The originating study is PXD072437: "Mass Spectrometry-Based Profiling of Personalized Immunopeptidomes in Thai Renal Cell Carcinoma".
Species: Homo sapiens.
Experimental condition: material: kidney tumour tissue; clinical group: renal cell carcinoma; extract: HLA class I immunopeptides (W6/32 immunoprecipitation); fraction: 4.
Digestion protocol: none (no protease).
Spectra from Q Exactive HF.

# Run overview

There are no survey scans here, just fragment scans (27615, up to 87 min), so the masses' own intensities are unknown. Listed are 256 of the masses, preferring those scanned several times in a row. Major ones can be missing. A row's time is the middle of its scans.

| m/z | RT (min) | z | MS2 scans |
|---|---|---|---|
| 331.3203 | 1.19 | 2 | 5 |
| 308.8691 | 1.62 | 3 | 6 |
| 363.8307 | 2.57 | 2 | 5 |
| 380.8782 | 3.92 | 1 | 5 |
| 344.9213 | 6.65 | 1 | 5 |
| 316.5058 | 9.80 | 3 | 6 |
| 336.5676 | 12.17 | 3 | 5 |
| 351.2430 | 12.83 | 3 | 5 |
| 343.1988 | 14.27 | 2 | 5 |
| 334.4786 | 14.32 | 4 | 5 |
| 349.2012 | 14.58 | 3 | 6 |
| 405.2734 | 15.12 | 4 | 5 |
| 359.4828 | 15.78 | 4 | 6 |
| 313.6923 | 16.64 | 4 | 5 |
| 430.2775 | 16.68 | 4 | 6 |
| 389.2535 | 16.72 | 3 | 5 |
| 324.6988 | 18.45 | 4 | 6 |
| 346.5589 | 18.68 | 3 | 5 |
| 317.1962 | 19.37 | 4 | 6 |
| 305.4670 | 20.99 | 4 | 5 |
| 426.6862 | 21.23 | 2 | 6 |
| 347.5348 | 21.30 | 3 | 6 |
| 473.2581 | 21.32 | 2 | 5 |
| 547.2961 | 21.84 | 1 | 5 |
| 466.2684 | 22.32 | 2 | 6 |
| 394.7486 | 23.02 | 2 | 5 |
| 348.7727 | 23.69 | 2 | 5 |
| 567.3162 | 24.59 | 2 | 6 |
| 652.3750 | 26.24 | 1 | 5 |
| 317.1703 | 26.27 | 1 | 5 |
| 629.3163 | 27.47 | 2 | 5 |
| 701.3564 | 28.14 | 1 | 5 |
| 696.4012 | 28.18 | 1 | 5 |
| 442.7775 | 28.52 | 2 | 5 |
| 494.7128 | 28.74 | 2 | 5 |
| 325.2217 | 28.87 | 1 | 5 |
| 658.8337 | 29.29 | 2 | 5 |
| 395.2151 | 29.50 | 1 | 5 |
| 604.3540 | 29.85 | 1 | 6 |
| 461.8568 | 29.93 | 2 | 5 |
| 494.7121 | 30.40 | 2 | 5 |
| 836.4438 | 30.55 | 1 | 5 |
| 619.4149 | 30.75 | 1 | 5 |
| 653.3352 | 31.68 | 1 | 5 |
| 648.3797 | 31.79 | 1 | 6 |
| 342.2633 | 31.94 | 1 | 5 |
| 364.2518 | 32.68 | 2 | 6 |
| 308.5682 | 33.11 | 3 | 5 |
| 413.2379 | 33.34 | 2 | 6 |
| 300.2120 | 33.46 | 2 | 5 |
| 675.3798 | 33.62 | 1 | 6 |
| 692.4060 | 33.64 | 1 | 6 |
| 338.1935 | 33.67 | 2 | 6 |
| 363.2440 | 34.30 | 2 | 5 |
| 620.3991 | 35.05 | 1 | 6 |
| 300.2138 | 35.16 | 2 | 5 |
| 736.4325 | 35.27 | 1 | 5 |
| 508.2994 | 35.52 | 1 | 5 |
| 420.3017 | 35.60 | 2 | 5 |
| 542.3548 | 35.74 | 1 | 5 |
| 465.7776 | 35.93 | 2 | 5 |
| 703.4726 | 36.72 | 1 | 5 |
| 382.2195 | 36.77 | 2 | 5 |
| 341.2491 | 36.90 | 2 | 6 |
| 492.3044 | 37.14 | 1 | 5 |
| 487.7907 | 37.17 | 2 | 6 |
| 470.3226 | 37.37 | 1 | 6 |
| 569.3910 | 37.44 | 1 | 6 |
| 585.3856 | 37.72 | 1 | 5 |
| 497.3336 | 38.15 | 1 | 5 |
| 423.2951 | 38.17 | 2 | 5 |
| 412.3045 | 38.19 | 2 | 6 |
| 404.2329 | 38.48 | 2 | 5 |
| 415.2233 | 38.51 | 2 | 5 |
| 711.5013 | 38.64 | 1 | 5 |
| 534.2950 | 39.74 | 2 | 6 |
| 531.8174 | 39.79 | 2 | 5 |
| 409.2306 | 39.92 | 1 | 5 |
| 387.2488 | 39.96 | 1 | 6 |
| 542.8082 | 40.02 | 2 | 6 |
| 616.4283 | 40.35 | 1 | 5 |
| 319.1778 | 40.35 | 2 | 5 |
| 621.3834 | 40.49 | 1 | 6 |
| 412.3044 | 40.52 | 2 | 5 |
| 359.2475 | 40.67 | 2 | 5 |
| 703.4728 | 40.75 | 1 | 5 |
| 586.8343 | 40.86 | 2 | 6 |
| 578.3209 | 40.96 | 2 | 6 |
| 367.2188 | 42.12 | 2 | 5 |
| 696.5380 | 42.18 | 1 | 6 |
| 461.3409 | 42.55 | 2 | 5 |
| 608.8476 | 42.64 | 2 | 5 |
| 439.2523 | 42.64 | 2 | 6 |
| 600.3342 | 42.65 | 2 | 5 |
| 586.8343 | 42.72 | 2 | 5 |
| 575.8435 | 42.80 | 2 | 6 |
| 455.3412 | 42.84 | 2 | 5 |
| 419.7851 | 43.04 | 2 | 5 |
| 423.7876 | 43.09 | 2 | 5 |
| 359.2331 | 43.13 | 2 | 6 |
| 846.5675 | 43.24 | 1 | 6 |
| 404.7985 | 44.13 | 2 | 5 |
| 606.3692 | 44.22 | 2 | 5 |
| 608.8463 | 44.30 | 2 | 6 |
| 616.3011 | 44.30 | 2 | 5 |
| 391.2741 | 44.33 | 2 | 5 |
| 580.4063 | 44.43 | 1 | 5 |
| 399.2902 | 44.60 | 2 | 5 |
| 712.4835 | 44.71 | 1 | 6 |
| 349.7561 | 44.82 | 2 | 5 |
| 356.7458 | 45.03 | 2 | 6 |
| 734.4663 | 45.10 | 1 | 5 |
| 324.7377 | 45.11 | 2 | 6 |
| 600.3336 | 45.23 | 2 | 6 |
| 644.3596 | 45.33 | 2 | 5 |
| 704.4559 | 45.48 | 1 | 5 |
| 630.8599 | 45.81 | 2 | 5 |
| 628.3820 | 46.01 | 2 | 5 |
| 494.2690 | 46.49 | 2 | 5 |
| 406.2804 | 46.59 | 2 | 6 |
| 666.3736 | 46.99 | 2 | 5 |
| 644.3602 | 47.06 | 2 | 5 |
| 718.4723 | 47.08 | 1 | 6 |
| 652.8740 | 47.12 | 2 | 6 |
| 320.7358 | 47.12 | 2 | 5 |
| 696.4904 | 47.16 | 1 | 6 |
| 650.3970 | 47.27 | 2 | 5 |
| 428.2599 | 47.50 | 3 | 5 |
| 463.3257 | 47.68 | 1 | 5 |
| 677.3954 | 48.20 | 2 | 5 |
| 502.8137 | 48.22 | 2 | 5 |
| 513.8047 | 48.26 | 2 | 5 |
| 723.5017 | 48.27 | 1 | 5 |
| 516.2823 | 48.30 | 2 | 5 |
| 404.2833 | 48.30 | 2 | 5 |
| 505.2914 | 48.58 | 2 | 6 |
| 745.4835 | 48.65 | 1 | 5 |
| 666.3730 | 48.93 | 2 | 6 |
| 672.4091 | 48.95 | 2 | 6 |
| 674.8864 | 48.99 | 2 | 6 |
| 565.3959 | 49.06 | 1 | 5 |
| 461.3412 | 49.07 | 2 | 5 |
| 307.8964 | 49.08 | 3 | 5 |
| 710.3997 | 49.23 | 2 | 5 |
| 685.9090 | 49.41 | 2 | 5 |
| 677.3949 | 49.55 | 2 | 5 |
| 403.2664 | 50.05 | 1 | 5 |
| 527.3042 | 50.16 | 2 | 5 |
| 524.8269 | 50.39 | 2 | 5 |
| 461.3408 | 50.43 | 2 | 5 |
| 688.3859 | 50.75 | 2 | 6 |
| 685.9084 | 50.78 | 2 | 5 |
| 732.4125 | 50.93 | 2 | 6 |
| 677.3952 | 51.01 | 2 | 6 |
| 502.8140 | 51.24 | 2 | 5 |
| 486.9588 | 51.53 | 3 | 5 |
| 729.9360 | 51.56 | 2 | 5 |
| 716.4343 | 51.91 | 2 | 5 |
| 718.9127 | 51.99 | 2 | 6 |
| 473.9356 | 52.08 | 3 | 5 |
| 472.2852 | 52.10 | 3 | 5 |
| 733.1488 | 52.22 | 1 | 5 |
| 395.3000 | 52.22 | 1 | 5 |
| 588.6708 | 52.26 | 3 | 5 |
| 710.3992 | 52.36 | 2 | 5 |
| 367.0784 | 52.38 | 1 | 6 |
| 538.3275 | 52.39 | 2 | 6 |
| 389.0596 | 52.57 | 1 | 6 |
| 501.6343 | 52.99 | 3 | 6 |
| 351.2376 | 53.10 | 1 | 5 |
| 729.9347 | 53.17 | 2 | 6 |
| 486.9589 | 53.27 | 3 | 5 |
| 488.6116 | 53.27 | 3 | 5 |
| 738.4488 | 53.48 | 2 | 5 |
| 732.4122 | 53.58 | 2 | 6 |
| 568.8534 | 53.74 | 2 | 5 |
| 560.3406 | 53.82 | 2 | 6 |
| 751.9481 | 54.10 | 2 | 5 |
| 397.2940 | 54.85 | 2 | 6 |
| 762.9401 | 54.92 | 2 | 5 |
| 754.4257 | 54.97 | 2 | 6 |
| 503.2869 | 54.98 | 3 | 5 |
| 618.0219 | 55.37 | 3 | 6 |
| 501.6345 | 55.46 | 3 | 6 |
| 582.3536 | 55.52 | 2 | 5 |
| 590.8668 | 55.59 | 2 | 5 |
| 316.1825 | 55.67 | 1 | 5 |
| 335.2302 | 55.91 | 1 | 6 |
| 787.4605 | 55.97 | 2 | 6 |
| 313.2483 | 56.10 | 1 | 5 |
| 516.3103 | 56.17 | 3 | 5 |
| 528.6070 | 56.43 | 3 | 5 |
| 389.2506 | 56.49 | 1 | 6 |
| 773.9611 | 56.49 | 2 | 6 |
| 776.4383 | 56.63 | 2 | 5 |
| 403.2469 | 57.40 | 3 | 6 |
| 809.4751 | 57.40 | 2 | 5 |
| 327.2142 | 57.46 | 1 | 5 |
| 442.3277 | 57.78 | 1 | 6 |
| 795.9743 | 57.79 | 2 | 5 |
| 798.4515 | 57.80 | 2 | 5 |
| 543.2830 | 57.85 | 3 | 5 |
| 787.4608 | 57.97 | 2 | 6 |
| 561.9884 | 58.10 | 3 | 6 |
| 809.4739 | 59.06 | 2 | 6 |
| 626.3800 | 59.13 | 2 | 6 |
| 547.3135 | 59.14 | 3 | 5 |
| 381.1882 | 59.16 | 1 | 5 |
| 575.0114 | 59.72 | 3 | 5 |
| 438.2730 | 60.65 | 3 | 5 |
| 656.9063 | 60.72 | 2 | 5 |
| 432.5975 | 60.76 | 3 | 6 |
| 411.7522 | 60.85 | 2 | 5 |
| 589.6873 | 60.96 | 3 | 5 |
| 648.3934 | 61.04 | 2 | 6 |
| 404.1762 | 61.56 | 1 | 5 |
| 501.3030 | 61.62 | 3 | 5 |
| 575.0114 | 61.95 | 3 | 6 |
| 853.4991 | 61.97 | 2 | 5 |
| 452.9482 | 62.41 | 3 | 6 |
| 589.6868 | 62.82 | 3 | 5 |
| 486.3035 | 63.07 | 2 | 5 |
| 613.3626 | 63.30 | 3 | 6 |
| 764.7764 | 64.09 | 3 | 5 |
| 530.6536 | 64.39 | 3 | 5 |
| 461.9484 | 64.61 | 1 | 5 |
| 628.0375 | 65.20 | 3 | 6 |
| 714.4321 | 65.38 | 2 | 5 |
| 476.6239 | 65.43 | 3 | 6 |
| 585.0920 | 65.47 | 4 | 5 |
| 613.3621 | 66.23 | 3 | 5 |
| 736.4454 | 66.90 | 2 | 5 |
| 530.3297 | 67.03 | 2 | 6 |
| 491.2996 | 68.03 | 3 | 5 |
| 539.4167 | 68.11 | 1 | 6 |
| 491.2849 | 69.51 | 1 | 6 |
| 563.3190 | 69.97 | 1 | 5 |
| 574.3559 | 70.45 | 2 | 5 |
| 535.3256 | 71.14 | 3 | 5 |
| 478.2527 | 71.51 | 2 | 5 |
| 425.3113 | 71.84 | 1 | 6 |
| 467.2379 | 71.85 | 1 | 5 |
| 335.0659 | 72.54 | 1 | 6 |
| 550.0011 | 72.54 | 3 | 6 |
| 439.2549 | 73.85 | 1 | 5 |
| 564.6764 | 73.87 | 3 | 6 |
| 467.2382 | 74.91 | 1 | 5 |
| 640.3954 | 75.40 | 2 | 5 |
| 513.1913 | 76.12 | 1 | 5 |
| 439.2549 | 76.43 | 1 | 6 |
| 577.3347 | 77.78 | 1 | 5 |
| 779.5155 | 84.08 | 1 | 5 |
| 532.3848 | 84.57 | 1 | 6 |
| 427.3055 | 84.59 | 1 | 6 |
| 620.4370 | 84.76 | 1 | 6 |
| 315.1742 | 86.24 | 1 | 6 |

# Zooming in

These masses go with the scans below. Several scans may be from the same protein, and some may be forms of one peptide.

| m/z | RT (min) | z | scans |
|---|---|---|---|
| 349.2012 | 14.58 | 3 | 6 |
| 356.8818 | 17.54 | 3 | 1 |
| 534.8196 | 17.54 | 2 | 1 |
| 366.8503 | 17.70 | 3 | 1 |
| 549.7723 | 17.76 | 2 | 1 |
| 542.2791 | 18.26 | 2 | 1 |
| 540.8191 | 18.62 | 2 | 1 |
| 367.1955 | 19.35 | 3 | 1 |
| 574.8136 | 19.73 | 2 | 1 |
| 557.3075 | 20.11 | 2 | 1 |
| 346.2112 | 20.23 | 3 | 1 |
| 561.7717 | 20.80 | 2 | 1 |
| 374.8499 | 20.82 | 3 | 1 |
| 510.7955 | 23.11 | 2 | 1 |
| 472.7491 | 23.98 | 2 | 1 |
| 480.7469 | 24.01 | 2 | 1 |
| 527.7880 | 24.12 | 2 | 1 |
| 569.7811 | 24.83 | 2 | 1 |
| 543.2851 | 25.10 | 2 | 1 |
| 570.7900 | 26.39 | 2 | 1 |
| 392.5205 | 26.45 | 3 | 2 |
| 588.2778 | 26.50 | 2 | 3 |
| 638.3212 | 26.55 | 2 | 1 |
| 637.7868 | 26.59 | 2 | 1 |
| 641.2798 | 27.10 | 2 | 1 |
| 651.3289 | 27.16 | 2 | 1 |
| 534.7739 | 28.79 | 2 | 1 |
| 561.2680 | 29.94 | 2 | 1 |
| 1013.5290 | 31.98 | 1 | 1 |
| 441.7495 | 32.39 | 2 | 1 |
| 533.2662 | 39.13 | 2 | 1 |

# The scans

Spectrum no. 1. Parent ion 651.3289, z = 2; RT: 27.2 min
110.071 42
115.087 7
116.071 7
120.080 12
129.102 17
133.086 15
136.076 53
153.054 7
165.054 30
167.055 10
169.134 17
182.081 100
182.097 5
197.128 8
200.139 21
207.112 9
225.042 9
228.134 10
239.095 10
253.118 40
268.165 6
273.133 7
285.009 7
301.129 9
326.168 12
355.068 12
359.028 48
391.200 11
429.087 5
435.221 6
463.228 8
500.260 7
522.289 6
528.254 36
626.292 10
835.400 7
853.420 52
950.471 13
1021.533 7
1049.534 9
Leading candidate: NIYHPLDPVAY, 0.99
Protein: SEC23-interacting protein (SEC23IP, Q9Y6Y8)
Ions assigned: 182.081 is y1, 253.118 is y2, 228.134 is b2, 391.200 is b3, 528.254 is b4, 853.420 is b7, 950.471 is b8, 1049.534 is b9, 835.400 is b7-H2O, 200.139 is a2, 500.260 is a4, 169.134 is internal PV-CO, 197.128 is internal PV, 268.165 is internal PVA, 273.133 is internal YH-CO, 301.129 is internal YH, 326.168 is internal PLD, 463.228 is internal HPLD, 522.289 is internal PLDPV, 110.071 is imm H, 136.076 is imm Y

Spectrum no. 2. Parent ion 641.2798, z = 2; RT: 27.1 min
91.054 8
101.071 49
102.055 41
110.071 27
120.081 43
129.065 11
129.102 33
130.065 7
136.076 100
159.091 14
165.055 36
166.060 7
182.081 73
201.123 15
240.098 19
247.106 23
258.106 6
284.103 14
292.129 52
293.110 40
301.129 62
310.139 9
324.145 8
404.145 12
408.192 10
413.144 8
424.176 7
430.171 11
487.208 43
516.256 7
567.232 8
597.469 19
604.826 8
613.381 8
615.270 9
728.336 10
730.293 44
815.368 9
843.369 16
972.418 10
Leading candidate: YHWQDLEQY, 0.99
Protein: Dol-P-Man:Man(7)GlcNAc(2)-PP-Dol alpha-1,6-mannosyltransferase (ALG12, Q9BV10)
Ions assigned: 182.081 is y1, 310.139 is y2, 301.129 is b2, 487.208 is b3, 615.270 is b4, 730.293 is b5, 972.418 is b7, 292.129 is y2-H2O, 293.110 is y2-NH3, 240.098 is internal EQ-H2O, 258.106 is internal EQ, 324.145 is internal HW, 430.171 is internal WQD, 567.232 is internal HWQD, 101.071 is imm Q, 102.055 is imm E, 110.071 is imm H, 136.076 is imm Y, 159.091 is imm W

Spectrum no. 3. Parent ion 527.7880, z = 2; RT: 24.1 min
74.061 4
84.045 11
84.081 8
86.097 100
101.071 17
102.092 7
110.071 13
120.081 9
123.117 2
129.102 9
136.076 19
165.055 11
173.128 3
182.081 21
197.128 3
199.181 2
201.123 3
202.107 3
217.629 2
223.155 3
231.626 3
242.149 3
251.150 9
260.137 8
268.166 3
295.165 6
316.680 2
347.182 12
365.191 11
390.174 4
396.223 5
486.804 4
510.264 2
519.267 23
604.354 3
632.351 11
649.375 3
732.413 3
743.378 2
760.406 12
Leading candidate: HLNPGLQLY, 0.99
Protein: Arf-GAP with coiled-coil, ANK repeat and PH domain-containing protein 2 (ACAP2, Q15057)
Ions assigned: 182.081 is y1, 295.165 is y2, 251.150 is b2, 365.191 is b3, 231.626 is b4++, 519.267 is b5, 260.137 is b5++, 632.351 is b6, 316.680 is b6++, 760.406 is b7, 347.182 is b3-H2O, 743.378 is b7-NH3, 223.155 is a2, 604.354 is a6, 732.413 is a7, 242.149 is internal LQ, 268.166 is internal PGL, 396.223 is internal PGLQ, 84.045 is imm Q-NH3, 86.097 is imm L/I, 101.071 is imm Q, 110.071 is imm H, 136.076 is imm Y

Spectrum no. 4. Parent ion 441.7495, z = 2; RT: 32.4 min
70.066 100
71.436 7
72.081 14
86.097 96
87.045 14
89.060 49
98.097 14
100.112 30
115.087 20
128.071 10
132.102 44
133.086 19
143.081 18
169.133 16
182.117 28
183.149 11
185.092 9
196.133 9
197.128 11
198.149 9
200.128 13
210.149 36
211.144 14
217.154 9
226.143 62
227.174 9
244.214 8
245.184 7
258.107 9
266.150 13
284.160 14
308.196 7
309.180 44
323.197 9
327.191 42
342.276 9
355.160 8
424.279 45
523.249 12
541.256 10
Leading candidate: AADPVSPLL, 0.95
Protein: Syntaxin-binding protein 2 (STXBP2, Q15833)
Ions assigned: 132.102 is y1, 245.184 is y2, 143.081 is b2, 258.107 is b3, 355.160 is b4, 541.256 is b6, 227.174 is y2-H2O, 523.249 is b6-H2O, 115.087 is a2, 266.150 is internal PVS-H2O, 284.160 is internal PVS, 70.066 is imm P, 72.081 is imm V, 86.097 is imm L/I

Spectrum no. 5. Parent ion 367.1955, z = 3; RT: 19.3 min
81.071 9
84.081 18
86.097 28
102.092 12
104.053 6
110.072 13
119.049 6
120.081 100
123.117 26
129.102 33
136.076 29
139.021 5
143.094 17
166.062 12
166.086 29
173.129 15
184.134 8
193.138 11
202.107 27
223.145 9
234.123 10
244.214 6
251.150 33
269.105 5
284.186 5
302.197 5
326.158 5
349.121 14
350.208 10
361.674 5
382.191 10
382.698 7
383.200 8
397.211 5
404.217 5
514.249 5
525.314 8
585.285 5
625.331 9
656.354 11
Leading candidate: LHMPERAVF, 0.98
Protein: Myb-binding protein 1A (MYBBP1A, Q9BQG0)
Ions assigned: 166.086 is y1, 251.150 is b2, 382.191 is b3, 382.698 is b6++, 86.097 is imm L/I, 104.053 is imm M, 110.072 is imm H, 120.081 is imm F

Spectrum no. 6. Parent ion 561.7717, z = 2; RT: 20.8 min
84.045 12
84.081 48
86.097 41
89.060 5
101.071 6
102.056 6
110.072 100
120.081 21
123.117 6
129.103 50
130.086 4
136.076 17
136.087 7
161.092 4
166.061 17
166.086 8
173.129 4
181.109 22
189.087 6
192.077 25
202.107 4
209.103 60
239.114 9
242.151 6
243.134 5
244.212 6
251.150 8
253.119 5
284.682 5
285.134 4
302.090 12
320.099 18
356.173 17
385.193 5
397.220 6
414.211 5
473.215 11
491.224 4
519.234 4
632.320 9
Leading candidate: AHFYLHTSF, 0.99
Protein: Carbohydrate sulfotransferase 12 (CHST12, Q9NRB3)
Ions assigned: 166.086 is y1, 253.119 is y2, 491.224 is y4, 209.103 is b2, 356.173 is b3, 519.234 is b4, 632.320 is b5, 385.193 is b6++, 473.215 is y4-H2O, 181.109 is a2, 161.092 is internal TS-CO, 189.087 is internal TS, 239.114 is internal HT, 251.150 is internal LH, 285.134 is internal HF, 414.211 is internal YLH, 86.097 is imm L/I, 110.072 is imm H, 120.081 is imm F, 136.076 is imm Y

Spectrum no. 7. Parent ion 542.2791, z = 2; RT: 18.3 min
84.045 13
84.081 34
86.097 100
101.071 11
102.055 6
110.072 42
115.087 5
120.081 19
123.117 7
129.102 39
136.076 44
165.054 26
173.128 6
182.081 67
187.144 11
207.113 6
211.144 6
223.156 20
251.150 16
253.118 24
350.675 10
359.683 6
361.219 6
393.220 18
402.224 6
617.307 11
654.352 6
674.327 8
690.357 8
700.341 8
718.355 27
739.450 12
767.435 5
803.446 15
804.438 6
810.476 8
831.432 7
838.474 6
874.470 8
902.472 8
Leading candidate: AERLM(ox)TIAY, 0.99
Protein: Voltage-gated potassium channel subunit beta-1 (KCNAB1, Q14722)
Ions assigned: 182.081 is y1, 253.118 is y2, 617.307 is b5, 718.355 is b6, 359.683 is b6++, 831.432 is b7, 902.472 is b8, 654.352 is b6-CH4SO, 700.341 is b6-H2O, 350.675 is b6-H2O++, 838.474 is b8-CH4SO, 690.357 is a6, 803.446 is a7, 84.045 is imm E-H2O, 86.097 is imm L/I, 102.055 is imm E, 136.076 is imm Y

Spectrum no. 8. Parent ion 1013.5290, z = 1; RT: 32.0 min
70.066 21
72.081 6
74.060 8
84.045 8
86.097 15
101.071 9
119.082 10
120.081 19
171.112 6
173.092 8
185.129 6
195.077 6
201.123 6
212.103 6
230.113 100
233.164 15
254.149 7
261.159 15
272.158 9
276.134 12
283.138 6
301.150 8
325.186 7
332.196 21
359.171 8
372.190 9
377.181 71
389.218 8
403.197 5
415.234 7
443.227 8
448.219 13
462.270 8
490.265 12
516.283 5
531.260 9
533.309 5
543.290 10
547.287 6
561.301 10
Leading candidate: TQFIAVTAY, 0.98
Protein: Eomesodermin homolog (EOMES, O95936) (or a close relative)
Ions assigned: 230.113 is b2, 377.181 is b3, 490.265 is b4, 561.301 is b5, 543.290 is b5-H2O, 74.060 is a1, 462.270 is a4, 533.309 is a5, 171.112 is internal AV, 173.092 is internal TA, 185.129 is internal IA, 201.123 is internal VT, 233.164 is internal FI-CO, 254.149 is internal AVT-H2O, 261.159 is internal FI, 272.158 is internal AVT, 276.134 is internal QF, 332.196 is internal FIA, 389.218 is internal QFI, 72.081 is imm V, 84.045 is imm Q-NH3, 86.097 is imm L/I, 101.071 is imm Q, 120.081 is imm F

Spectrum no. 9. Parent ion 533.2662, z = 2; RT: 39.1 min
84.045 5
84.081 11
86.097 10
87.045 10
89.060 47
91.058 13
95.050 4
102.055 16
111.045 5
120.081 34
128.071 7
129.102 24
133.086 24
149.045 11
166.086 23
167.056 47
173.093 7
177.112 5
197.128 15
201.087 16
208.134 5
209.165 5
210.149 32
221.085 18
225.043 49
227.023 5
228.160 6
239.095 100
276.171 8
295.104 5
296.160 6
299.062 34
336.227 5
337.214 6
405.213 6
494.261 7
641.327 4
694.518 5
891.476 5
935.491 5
Leading candidate: (pyro)-QIAEFKEAF, 0.99
Protein: Calmodulin-1 (CALM1, P0DP23)
Ions assigned: 166.086 is y1, 494.261 is y4, 641.327 is y5, 296.160 is b3, 84.045 is a1, 197.128 is a2, 84.081 is imm K-NH3, 86.097 is imm L/I, 102.055 is imm E, 120.081 is imm F

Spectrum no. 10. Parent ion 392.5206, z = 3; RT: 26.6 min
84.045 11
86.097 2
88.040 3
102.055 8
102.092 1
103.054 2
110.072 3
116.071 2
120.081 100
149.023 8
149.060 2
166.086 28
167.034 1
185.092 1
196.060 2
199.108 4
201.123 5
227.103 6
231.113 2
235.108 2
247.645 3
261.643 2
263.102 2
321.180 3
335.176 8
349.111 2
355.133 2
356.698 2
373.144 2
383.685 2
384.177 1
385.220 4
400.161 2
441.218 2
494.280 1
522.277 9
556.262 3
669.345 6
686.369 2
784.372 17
Leading candidate: DLRHFDPEF, 0.99
Protein: Serine/threonine-protein kinase Sgk1 (SGK1, O00141)
Ions assigned: 166.086 is y1, 385.220 is b3, 522.277 is b4, 261.643 is b4++, 669.345 is b5, 335.176 is b5++, 784.372 is b6, 441.218 is b7++, 383.685 is b6-H2O++, 384.177 is b6-NH3++, 88.040 is a1, 201.123 is a2, 494.280 is a4, 199.108 is internal PE-CO, 227.103 is internal PE, 235.108 is internal FD-CO, 263.102 is internal FD, 400.161 is internal HFD, 556.262 is internal RHFD, 84.045 is imm E-H2O, 86.097 is imm L/I, 102.055 is imm E, 110.072 is imm H, 120.081 is imm F

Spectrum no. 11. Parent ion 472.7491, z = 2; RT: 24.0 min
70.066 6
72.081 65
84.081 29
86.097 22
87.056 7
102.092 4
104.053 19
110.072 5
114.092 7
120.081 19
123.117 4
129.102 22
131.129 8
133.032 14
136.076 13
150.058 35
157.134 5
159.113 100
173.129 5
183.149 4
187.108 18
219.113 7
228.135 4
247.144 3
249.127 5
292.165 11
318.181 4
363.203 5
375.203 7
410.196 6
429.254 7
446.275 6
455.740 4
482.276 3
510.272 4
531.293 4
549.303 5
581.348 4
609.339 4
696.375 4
Leading candidate: SVYKAFVM, 0.95
Protein: BOS complex subunit TMEM147 (TMEM147, Q9BVK8)
Ions assigned: 150.058 is y1, 249.127 is y2, 187.108 is b2, 549.303 is b5, 696.375 is b6, 531.293 is b5-H2O, 159.113 is a2, 219.113 is internal AF, 247.144 is internal FV, 292.165 is internal YK, 318.181 is internal AFV, 363.203 is internal YKA, 446.275 is internal KAFV, 510.272 is internal YKAF, 72.081 is imm V, 84.081 is imm K-NH3, 104.053 is imm M, 120.081 is imm F, 136.076 is imm Y

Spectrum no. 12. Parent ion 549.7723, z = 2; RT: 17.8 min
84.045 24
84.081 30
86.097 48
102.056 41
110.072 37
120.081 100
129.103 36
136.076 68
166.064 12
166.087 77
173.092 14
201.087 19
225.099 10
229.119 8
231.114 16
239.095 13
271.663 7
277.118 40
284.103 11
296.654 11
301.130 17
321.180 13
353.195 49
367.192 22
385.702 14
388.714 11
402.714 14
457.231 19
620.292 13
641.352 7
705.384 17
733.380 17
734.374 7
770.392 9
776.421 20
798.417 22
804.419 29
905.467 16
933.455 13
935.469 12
Leading candidate: YHRYLAEF, 0.99
Protein: 14-3-3 protein epsilon (YWHAE, P62258)
Ions assigned: 166.087 is y1, 798.417 is y6, 935.469 is y7, 301.130 is b2, 457.231 is b3, 620.292 is b4, 733.380 is b5, 367.192 is b5++, 804.419 is b6, 402.714 is b6++, 933.455 is b7, 277.118 is y2-H2O, 705.384 is a5, 776.421 is a6, 905.467 is a7, 173.092 is internal AE-CO, 201.087 is internal AE, 84.045 is imm E-H2O, 86.097 is imm L/I, 102.056 is imm E, 110.072 is imm H, 120.081 is imm F, 136.076 is imm Y

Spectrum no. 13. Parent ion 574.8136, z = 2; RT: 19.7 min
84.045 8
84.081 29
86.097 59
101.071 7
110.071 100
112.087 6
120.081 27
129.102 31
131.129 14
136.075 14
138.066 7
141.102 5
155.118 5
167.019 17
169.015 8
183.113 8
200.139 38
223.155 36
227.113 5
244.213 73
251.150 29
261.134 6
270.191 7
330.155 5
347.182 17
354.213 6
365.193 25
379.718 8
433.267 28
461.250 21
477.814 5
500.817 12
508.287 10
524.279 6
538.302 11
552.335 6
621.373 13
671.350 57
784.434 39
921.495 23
Leading candidate: NIHIFVSRY, 0.99
Protein: WASH complex subunit 4 (WASHC4, Q2M389)
Ions assigned: 524.279 is y4, 671.350 is y5, 784.434 is y6, 921.495 is y7, 461.250 is y7++, 365.193 is b3, 347.182 is b3-H2O, 200.139 is a2, 223.155 is internal IH-CO, 251.150 is internal IH, 86.097 is imm L/I, 110.071 is imm H, 112.087 is imm R-NH3, 120.081 is imm F, 136.075 is imm Y

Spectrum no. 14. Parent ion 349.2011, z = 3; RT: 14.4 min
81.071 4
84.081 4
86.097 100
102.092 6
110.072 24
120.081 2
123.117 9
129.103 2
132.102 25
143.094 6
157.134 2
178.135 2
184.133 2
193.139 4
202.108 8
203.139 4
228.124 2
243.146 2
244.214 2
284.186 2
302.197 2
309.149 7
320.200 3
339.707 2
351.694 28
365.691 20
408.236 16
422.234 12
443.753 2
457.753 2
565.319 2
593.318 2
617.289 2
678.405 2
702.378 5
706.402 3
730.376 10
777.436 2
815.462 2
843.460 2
Leading candidate: HHREGLLAI, 0.98
Protein: Junction plakoglobin (JUP, P14923) (or a close relative)
Ions assigned: 132.102 is y1, 203.139 is y2, 617.289 is b5, 309.149 is b5++, 730.376 is b6, 365.691 is b6++, 843.460 is b7, 422.234 is b7++, 457.753 is b8++, 702.378 is a6, 815.462 is a7, 86.097 is imm L/I, 110.072 is imm H

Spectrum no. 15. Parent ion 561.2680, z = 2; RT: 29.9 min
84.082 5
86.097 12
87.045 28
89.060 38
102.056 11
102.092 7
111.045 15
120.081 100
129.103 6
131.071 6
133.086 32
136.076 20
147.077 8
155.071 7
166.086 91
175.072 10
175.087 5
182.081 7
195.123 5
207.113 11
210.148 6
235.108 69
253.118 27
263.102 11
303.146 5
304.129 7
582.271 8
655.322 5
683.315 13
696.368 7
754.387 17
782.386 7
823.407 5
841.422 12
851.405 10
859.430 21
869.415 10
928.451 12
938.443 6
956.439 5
Leading candidate: DFYRTVSSF, 0.99
Protein: Chromodomain-helicase-DNA-binding protein 6 (CHD6, Q8TD26)
Ions assigned: 166.086 is y1, 253.118 is y2, 696.368 is y6, 859.430 is y7, 263.102 is b2, 582.271 is b4, 683.315 is b5, 782.386 is b6, 869.415 is b7, 956.439 is b8, 841.422 is y7-H2O, 851.405 is b7-H2O, 938.443 is b8-H2O, 235.108 is a2, 655.322 is a5, 754.387 is a6, 928.451 is a8, 147.077 is internal SS-CO, 175.072 is internal SS, 120.081 is imm F, 136.076 is imm Y

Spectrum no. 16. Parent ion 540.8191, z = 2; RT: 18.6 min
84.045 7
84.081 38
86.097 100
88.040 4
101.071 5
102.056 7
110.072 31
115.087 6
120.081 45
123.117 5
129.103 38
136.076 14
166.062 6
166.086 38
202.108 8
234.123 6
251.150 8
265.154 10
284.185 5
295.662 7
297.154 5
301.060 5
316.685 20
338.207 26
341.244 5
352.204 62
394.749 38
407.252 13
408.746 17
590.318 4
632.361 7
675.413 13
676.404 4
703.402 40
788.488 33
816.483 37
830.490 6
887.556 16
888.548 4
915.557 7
Leading candidate: LHRPQALVF, 0.99
Protein: Bridge-like lipid transfer protein family member 3A (BLTP3A, Q6BDS2)
Ions assigned: 166.086 is y1, 265.154 is y2, 830.490 is y7, 251.150 is b2, 407.252 is b3, 632.361 is b5, 316.685 is b5++, 703.402 is b6, 352.204 is b6++, 816.483 is b7, 408.746 is b7++, 915.557 is b8, 788.488 is a7, 887.556 is a8, 297.154 is internal PQA, 84.045 is imm Q-NH3, 86.097 is imm L/I, 101.071 is imm Q, 110.072 is imm H, 120.081 is imm F

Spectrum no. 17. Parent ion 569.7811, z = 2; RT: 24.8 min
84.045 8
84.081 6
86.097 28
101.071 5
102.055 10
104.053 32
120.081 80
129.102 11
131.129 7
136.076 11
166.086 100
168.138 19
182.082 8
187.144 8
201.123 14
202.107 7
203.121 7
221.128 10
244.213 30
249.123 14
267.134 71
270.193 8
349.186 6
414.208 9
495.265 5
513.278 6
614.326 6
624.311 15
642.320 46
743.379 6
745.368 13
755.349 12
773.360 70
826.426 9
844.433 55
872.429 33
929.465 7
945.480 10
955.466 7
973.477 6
Leading candidate: EQRVEMVTF, 0.99
Protein: Protein TAMALIN (TAMALIN, Q7Z6J2)
Ions assigned: 166.086 is y1, 267.134 is y2, 414.208 is b3, 513.278 is b4, 642.320 is b5, 773.360 is b6, 872.429 is b7, 973.477 is b8, 249.123 is y2-H2O, 495.265 is b4-H2O, 624.311 is b5-H2O, 755.349 is b6-H2O, 955.466 is b8-H2O, 102.055 is a1, 614.326 is a5, 745.368 is a6, 844.433 is a7, 945.480 is a8, 201.123 is internal VT, 84.045 is imm E-H2O, 101.071 is imm Q, 104.053 is imm M, 120.081 is imm F

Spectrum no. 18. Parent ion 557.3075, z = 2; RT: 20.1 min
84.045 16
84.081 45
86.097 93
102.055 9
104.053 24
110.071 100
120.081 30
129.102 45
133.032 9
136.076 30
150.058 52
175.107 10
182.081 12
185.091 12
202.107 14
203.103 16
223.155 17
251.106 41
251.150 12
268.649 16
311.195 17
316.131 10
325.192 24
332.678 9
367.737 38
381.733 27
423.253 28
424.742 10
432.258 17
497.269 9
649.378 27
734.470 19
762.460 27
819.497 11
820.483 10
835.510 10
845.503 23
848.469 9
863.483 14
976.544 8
Leading candidate: HLRELLTTM, 0.99
Protein: Myosin regulatory light polypeptide 9 (MYL9, P24844)
Ions assigned: 150.058 is y1, 251.106 is y2, 976.544 is y8, 251.150 is b2, 268.649 is b4++, 649.378 is b5, 325.192 is b5++, 762.460 is b6, 381.733 is b6++, 432.258 is b7++, 845.503 is b7-H2O, 423.253 is b7-H2O++, 223.155 is a2, 734.470 is a6, 175.107 is internal TT-CO, 185.091 is internal TT-H2O, 203.103 is internal TT, 84.045 is imm E-H2O, 86.097 is imm L/I, 102.055 is imm E, 104.053 is imm M, 110.071 is imm H

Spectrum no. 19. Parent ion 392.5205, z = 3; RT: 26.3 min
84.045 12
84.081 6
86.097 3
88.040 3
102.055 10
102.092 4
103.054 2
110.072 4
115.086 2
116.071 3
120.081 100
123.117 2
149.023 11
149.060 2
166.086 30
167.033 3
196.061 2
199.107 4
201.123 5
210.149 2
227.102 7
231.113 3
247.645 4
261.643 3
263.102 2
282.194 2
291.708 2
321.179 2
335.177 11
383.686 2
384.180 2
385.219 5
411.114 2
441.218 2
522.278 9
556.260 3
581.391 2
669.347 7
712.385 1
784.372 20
Same precursor as scan 10 and at about the same time. Recurring here: that scan's b3, b4, b4++, b5, b5++, b6, b7++ and y1.
Leading candidate: DLRHFDPEF, 0.99
Protein: Serine/threonine-protein kinase Sgk1 (SGK1, O00141)
Ions assigned: 166.086 is y1, 385.219 is b3, 522.278 is b4, 261.643 is b4++, 669.347 is b5, 335.177 is b5++, 784.372 is b6, 441.218 is b7++, 383.686 is b6-H2O++, 384.180 is b6-NH3++, 88.040 is a1, 201.123 is a2, 199.107 is internal PE-CO, 227.102 is internal PE, 263.102 is internal FD, 556.260 is internal RHFD, 84.045 is imm E-H2O, 86.097 is imm L/I, 102.055 is imm E, 110.072 is imm H, 120.081 is imm F

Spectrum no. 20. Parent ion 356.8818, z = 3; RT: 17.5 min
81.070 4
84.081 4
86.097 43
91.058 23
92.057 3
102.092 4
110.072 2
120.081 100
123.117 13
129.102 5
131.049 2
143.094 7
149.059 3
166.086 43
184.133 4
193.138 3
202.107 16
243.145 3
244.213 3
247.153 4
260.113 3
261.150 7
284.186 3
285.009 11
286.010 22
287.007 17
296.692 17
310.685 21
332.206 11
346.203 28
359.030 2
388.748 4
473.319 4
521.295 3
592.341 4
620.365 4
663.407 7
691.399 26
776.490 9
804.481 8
Leading candidate: VHRQVAIVF, 0.99
Protein: Proto-oncogene c-Rel (REL, Q04864) (or a close relative)
Ions assigned: 166.086 is y1, 521.295 is b4, 261.150 is b4++, 620.365 is b5, 310.685 is b5++, 691.399 is b6, 346.203 is b6++, 804.481 is b7, 663.407 is a6, 776.490 is a7, 86.097 is imm L/I, 110.072 is imm H, 120.081 is imm F

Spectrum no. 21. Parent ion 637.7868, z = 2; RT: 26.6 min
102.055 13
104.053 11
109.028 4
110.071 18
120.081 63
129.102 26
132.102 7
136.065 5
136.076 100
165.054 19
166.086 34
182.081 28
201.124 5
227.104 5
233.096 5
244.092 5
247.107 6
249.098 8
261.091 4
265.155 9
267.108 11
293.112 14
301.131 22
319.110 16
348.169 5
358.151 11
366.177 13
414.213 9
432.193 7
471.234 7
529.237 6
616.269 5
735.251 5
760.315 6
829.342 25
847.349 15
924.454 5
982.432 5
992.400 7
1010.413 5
Leading candidate: YHLDSSGSYVF, 0.99
Protein: Alanine--tRNA ligase, cytoplasmic (AARS1, P49588)
Ions assigned: 166.086 is y1, 265.155 is y2, 301.131 is b2, 414.213 is b3, 529.237 is b4, 616.269 is b5, 760.315 is b7, 847.349 is b8, 1010.413 is b9, 829.342 is b8-H2O, 992.400 is b9-H2O, 366.177 is internal HLD, 110.071 is imm H, 120.081 is imm F, 136.076 is imm Y

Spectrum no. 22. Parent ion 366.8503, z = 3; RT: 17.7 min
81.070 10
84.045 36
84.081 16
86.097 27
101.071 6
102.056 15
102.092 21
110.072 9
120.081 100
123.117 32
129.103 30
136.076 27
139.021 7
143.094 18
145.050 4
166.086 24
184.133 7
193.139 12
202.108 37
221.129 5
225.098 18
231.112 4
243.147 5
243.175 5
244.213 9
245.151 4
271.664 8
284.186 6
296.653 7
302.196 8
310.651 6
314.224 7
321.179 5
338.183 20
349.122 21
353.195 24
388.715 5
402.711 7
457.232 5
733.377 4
Same neutral mass as scan 12, at another charge and at about the same time. The peaks in common include scan 12's b3, b5, b6++ and y1.
Leading candidate: YHRYLAEF, 0.99
Protein: 14-3-3 protein epsilon (YWHAE, P62258)
Ions assigned: 166.086 is y1, 457.232 is b3, 310.651 is b4++, 733.377 is b5, 402.711 is b6++, 84.045 is imm E-H2O, 86.097 is imm L/I, 102.056 is imm E, 110.072 is imm H, 120.081 is imm F, 136.076 is imm Y

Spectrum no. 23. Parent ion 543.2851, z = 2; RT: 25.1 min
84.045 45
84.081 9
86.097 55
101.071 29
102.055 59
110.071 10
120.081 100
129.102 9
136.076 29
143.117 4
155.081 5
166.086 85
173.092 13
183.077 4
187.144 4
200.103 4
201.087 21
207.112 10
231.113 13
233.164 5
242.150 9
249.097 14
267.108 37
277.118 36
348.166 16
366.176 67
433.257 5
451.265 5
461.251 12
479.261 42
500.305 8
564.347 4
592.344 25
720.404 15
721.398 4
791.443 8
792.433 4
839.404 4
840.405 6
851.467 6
Leading candidate: EHVIIQAEF, 0.98
Protein: HLA class II histocompatibility antigen, DR alpha chain (HLA-DRA, P01903)
Ions assigned: 166.086 is y1, 267.108 is b2, 366.176 is b3, 479.261 is b4, 592.344 is b5, 720.404 is b6, 791.443 is b7, 277.118 is y2-H2O, 249.097 is b2-H2O, 348.166 is b3-H2O, 461.251 is b4-H2O, 102.055 is a1, 451.265 is a4, 564.347 is a5, 173.092 is internal AE-CO, 183.077 is internal AE-H2O, 200.103 is internal QA, 201.087 is internal AE, 242.150 is internal IQ, 84.045 is imm E-H2O, 86.097 is imm L/I, 101.071 is imm Q, 110.071 is imm H, 120.081 is imm F

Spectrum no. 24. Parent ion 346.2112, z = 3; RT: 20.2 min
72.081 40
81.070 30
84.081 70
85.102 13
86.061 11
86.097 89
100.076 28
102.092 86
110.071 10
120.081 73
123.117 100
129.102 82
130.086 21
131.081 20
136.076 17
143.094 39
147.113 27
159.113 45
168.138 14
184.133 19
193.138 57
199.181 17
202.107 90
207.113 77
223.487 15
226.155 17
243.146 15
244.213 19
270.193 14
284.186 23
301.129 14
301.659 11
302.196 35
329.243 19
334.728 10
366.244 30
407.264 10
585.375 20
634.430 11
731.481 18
Leading candidate: ASFPKVFIK, 0.99
Protein: F-box/LRR-repeat protein 4 (FBXL4, Q9UKA2)
Ions assigned: 147.113 is y1, 407.264 is y3, 634.430 is y5, 731.481 is y6, 366.244 is y6++, 129.102 is y1-H2O, 130.086 is y1-NH3, 131.081 is a2, 585.375 is internal PKVFI, 72.081 is imm V, 84.081 is imm K-NH3, 86.097 is imm L/I, 120.081 is imm F

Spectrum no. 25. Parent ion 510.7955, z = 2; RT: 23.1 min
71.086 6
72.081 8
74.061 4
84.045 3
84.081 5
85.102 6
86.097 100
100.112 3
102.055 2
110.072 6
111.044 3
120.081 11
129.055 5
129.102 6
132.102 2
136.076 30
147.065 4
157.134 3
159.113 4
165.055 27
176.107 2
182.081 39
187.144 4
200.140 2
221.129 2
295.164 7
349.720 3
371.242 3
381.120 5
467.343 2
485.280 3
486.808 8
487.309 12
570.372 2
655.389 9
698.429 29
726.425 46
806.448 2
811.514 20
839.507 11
Leading candidate: TLRNLGALY, 0.99
Protein: Kinesin light chain 4 (KLC4, Q9NSK0)
Ions assigned: 182.081 is y1, 295.164 is y2, 806.448 is y7, 371.242 is b3, 485.280 is b4, 655.389 is b6, 726.425 is b7, 839.507 is b8, 74.061 is a1, 187.144 is a2, 698.429 is a7, 811.514 is a8, 86.097 is imm L/I, 136.076 is imm Y

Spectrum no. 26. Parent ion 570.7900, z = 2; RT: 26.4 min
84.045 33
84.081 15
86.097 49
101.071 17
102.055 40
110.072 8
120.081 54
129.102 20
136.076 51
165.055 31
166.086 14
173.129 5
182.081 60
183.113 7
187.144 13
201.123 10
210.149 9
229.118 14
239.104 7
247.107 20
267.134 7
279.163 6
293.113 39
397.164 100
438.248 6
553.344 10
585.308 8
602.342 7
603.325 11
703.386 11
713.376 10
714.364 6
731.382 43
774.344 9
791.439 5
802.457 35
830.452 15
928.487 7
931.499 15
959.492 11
Leading candidate: EGRLFQVEY, 0.98
Protein: Proteasome subunit alpha type-5 (PSMA5, P28066)
Ions assigned: 182.081 is y1, 603.325 is b5, 731.382 is b6, 830.452 is b7, 959.492 is b8, 293.113 is y2-H2O, 438.248 is b4-H2O, 585.308 is b5-H2O, 713.376 is b6-H2O, 714.364 is b6-NH3, 102.055 is a1, 703.386 is a6, 802.457 is a7, 931.499 is a8, 201.123 is internal VE-CO, 229.118 is internal VE, 84.045 is imm E-H2O, 86.097 is imm L/I, 101.071 is imm Q, 120.081 is imm F, 136.076 is imm Y

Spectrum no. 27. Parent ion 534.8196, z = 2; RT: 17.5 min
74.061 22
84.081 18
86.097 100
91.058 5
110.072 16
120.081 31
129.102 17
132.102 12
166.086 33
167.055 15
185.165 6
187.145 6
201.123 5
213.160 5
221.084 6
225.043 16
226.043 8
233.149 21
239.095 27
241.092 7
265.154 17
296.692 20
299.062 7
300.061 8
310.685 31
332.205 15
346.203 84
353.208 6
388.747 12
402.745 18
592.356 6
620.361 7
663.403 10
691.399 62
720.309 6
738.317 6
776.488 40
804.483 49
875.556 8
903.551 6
The same neutral mass as scan 20, in a different charge state and at about the same time. Shared peaks include scan 20's b5, b5++, b6, b6++, b7 and y1.
Leading candidate: VHRQVAIVF, 0.98
Protein: Proto-oncogene c-Rel (REL, Q04864) (or a close relative)
Ions assigned: 166.086 is y1, 265.154 is y2, 620.361 is b5, 310.685 is b5++, 691.399 is b6, 346.203 is b6++, 804.483 is b7, 402.745 is b7++, 903.551 is b8, 663.403 is a6, 776.488 is a7, 875.556 is a8, 185.165 is internal IV-CO, 213.160 is internal IV, 86.097 is imm L/I, 110.072 is imm H, 120.081 is imm F

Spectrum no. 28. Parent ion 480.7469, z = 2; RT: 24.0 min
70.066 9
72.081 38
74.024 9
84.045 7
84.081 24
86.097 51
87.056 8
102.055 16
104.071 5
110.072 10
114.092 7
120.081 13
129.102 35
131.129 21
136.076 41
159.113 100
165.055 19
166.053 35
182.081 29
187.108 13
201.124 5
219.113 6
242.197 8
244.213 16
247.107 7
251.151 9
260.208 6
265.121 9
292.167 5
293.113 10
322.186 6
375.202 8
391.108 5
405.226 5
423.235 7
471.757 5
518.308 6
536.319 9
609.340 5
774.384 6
Relative to scan 11, the neutral mass is about 16.00 Da heavier. Recurring here: scan 11's b2. Moved by the same mass: that scan's y1 to 166.053, y2 to 265.121.
Leading candidate: SVYKAFVM(ox), 0.90
Protein: BOS complex subunit TMEM147 (TMEM147, Q9BVK8)
Ions assigned: 166.053 is y1, 265.121 is y2, 774.384 is y6, 187.108 is b2, 102.055 is y1-CH4SO, 201.124 is y2-CH4SO, 159.113 is a2, 219.113 is internal AF, 292.167 is internal YK, 72.081 is imm V, 84.081 is imm K-NH3, 120.081 is imm F, 136.076 is imm Y

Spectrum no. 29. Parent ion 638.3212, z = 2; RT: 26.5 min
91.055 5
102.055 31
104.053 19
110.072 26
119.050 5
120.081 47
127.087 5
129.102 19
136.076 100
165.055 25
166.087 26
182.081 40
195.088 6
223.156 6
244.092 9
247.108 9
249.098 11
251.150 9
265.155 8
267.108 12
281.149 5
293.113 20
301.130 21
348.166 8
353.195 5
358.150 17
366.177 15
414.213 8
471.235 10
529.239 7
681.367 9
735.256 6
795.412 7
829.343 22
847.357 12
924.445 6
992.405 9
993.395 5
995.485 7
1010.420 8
Leading candidate: GHYLPLNEAVY, 0.99
Protein: Long-chain fatty acid transport protein 1 (SLC27A1, Q6PCB7)
Ions assigned: 182.081 is y1, 281.149 is y2, 195.088 is b2, 358.150 is b3, 471.235 is b4, 681.367 is b6, 795.412 is b7, 924.445 is b8, 995.485 is b9, 414.213 is internal HYL, 102.055 is imm E, 110.072 is imm H, 136.076 is imm Y

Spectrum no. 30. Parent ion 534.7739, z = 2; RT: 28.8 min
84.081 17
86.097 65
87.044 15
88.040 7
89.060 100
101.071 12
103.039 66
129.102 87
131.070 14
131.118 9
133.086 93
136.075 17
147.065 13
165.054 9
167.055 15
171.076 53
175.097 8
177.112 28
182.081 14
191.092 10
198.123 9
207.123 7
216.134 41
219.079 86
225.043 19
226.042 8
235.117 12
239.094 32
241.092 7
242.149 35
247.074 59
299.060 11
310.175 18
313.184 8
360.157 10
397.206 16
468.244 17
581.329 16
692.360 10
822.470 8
Leading candidate: DMLQLASKY, 0.99
Protein: Angiopoietin-related protein 2 (ANGPTL2, Q9UKU9)
Ions assigned: 182.081 is y1, 310.175 is y2, 397.206 is y3, 468.244 is y4, 581.329 is y5, 822.470 is y7, 247.074 is b2, 360.157 is b3, 692.360 is y6-NH3, 88.040 is a1, 219.079 is a2, 313.184 is internal QLA, 84.081 is imm K-NH3, 86.097 is imm L/I, 101.071 is imm Q, 136.075 is imm Y

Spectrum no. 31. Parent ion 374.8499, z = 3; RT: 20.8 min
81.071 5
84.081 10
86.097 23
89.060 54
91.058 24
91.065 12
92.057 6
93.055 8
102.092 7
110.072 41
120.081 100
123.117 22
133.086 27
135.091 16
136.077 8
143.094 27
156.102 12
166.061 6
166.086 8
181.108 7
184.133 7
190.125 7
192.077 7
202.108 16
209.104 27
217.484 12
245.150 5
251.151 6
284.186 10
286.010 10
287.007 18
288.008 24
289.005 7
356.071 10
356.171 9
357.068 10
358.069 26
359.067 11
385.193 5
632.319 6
Same neutral mass as scan 6, at another charge and at about the same time. Shared peaks include that scan's b2, b3, b5, b6++ and y1.
Leading candidate: AHFYLHTSF, 0.99
Protein: Carbohydrate sulfotransferase 12 (CHST12, Q9NRB3)
Ions assigned: 166.086 is y1, 209.104 is b2, 356.171 is b3, 632.319 is b5, 385.193 is b6++, 181.108 is a2, 86.097 is imm L/I, 110.072 is imm H, 120.081 is imm F, 136.077 is imm Y

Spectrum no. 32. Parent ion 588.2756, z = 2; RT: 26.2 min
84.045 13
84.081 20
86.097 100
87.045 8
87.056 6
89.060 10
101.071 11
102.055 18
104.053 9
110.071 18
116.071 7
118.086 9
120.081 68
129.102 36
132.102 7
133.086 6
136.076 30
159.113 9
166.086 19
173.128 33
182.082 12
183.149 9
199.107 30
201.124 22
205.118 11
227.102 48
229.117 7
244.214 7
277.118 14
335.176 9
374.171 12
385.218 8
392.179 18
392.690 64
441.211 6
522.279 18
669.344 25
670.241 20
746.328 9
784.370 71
Same neutral mass as scan 19, at another charge and at about the same time. The peaks in common include that scan's b3, b4, b5, b5++, b6, b7++ and y1.
Leading candidate: DLRHFDPEF, 0.99
Protein: Serine/threonine-protein kinase Sgk1 (SGK1, O00141)
Ions assigned: 166.086 is y1, 392.179 is y3, 229.117 is b2, 385.218 is b3, 522.279 is b4, 669.344 is b5, 335.176 is b5++, 784.370 is b6, 392.690 is b6++, 441.211 is b7++, 277.118 is y2-H2O, 374.171 is y3-H2O, 201.124 is a2, 199.107 is internal PE-CO, 227.102 is internal PE, 84.045 is imm E-H2O, 86.097 is imm L/I, 102.055 is imm E, 110.071 is imm H, 120.081 is imm F

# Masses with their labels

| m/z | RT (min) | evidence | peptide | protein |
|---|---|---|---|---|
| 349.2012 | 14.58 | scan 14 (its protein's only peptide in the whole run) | HHREGLLAI | JUP (or a close relative) (rests on one peptide) |
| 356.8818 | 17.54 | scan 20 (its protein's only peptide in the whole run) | VHRQVAIVF | REL (or a close relative) (rests on one peptide) |
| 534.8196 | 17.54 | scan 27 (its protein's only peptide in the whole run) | VHRQVAIVF | REL (or a close relative) (rests on one peptide) |
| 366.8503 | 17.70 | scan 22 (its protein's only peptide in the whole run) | YHRYLAEF | YWHAE (rests on one peptide) |
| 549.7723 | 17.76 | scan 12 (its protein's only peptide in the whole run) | YHRYLAEF | YWHAE (rests on one peptide) |
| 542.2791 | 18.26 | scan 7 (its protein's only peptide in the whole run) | AERLM(ox)TIAY | KCNAB1 (rests on one peptide) |
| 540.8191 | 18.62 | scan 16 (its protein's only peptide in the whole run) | LHRPQALVF | BLTP3A (rests on one peptide) |
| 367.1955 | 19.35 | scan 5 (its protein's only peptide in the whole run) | LHMPERAVF | MYBBP1A (rests on one peptide) |
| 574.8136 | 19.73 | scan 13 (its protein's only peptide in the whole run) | NIHIFVSRY | WASHC4 (rests on one peptide) |
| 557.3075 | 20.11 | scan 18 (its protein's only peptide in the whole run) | HLRELLTTM | MYL9 (rests on one peptide) |
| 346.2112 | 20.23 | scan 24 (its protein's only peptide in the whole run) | ASFPKVFIK | FBXL4 (rests on one peptide) |
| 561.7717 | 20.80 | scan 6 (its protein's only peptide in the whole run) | AHFYLHTSF | CHST12 (rests on one peptide) |
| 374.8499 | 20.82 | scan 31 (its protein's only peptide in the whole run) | AHFYLHTSF | CHST12 (rests on one peptide) |
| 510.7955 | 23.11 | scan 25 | TLRNLGALY | KLC4 |
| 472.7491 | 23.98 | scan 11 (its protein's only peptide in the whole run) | SVYKAFVM | TMEM147 (rests on one peptide) |
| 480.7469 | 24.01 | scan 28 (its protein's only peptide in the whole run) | SVYKAFVM(ox) | TMEM147 (rests on one peptide) |
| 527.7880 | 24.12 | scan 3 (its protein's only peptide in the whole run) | HLNPGLQLY | ACAP2 (rests on one peptide) |
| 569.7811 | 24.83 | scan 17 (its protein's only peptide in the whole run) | EQRVEMVTF | TAMALIN (rests on one peptide) |
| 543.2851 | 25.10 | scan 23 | EHVIIQAEF | HLA-DRA |
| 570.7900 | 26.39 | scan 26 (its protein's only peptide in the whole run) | EGRLFQVEY | PSMA5 (rests on one peptide) |
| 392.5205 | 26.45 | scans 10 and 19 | DLRHFDPEF | SGK1 |
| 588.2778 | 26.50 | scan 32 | DLRHFDPEF | SGK1 |
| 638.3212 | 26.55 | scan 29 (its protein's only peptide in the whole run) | GHYLPLNEAVY | SLC27A1 (rests on one peptide) |
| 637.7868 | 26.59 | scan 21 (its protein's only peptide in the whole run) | YHLDSSGSYVF | AARS1 (rests on one peptide) |
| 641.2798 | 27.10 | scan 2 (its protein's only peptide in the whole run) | YHWQDLEQY | ALG12 (rests on one peptide) |
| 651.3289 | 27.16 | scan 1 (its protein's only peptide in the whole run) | NIYHPLDPVAY | SEC23IP (rests on one peptide) |
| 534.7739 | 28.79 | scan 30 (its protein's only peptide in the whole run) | DMLQLASKY | ANGPTL2 (rests on one peptide) |
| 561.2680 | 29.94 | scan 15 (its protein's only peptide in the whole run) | DFYRTVSSF | CHD6 (rests on one peptide) |
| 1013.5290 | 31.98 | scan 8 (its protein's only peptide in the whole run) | TQFIAVTAY | EOMES (or a close relative) (rests on one peptide) |
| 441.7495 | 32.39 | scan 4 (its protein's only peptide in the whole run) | AADPVSPLL | STXBP2 (rests on one peptide) |
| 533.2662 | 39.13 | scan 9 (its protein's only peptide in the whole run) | (pyro)-QIAEFKEAF | CALM1 (rests on one peptide) |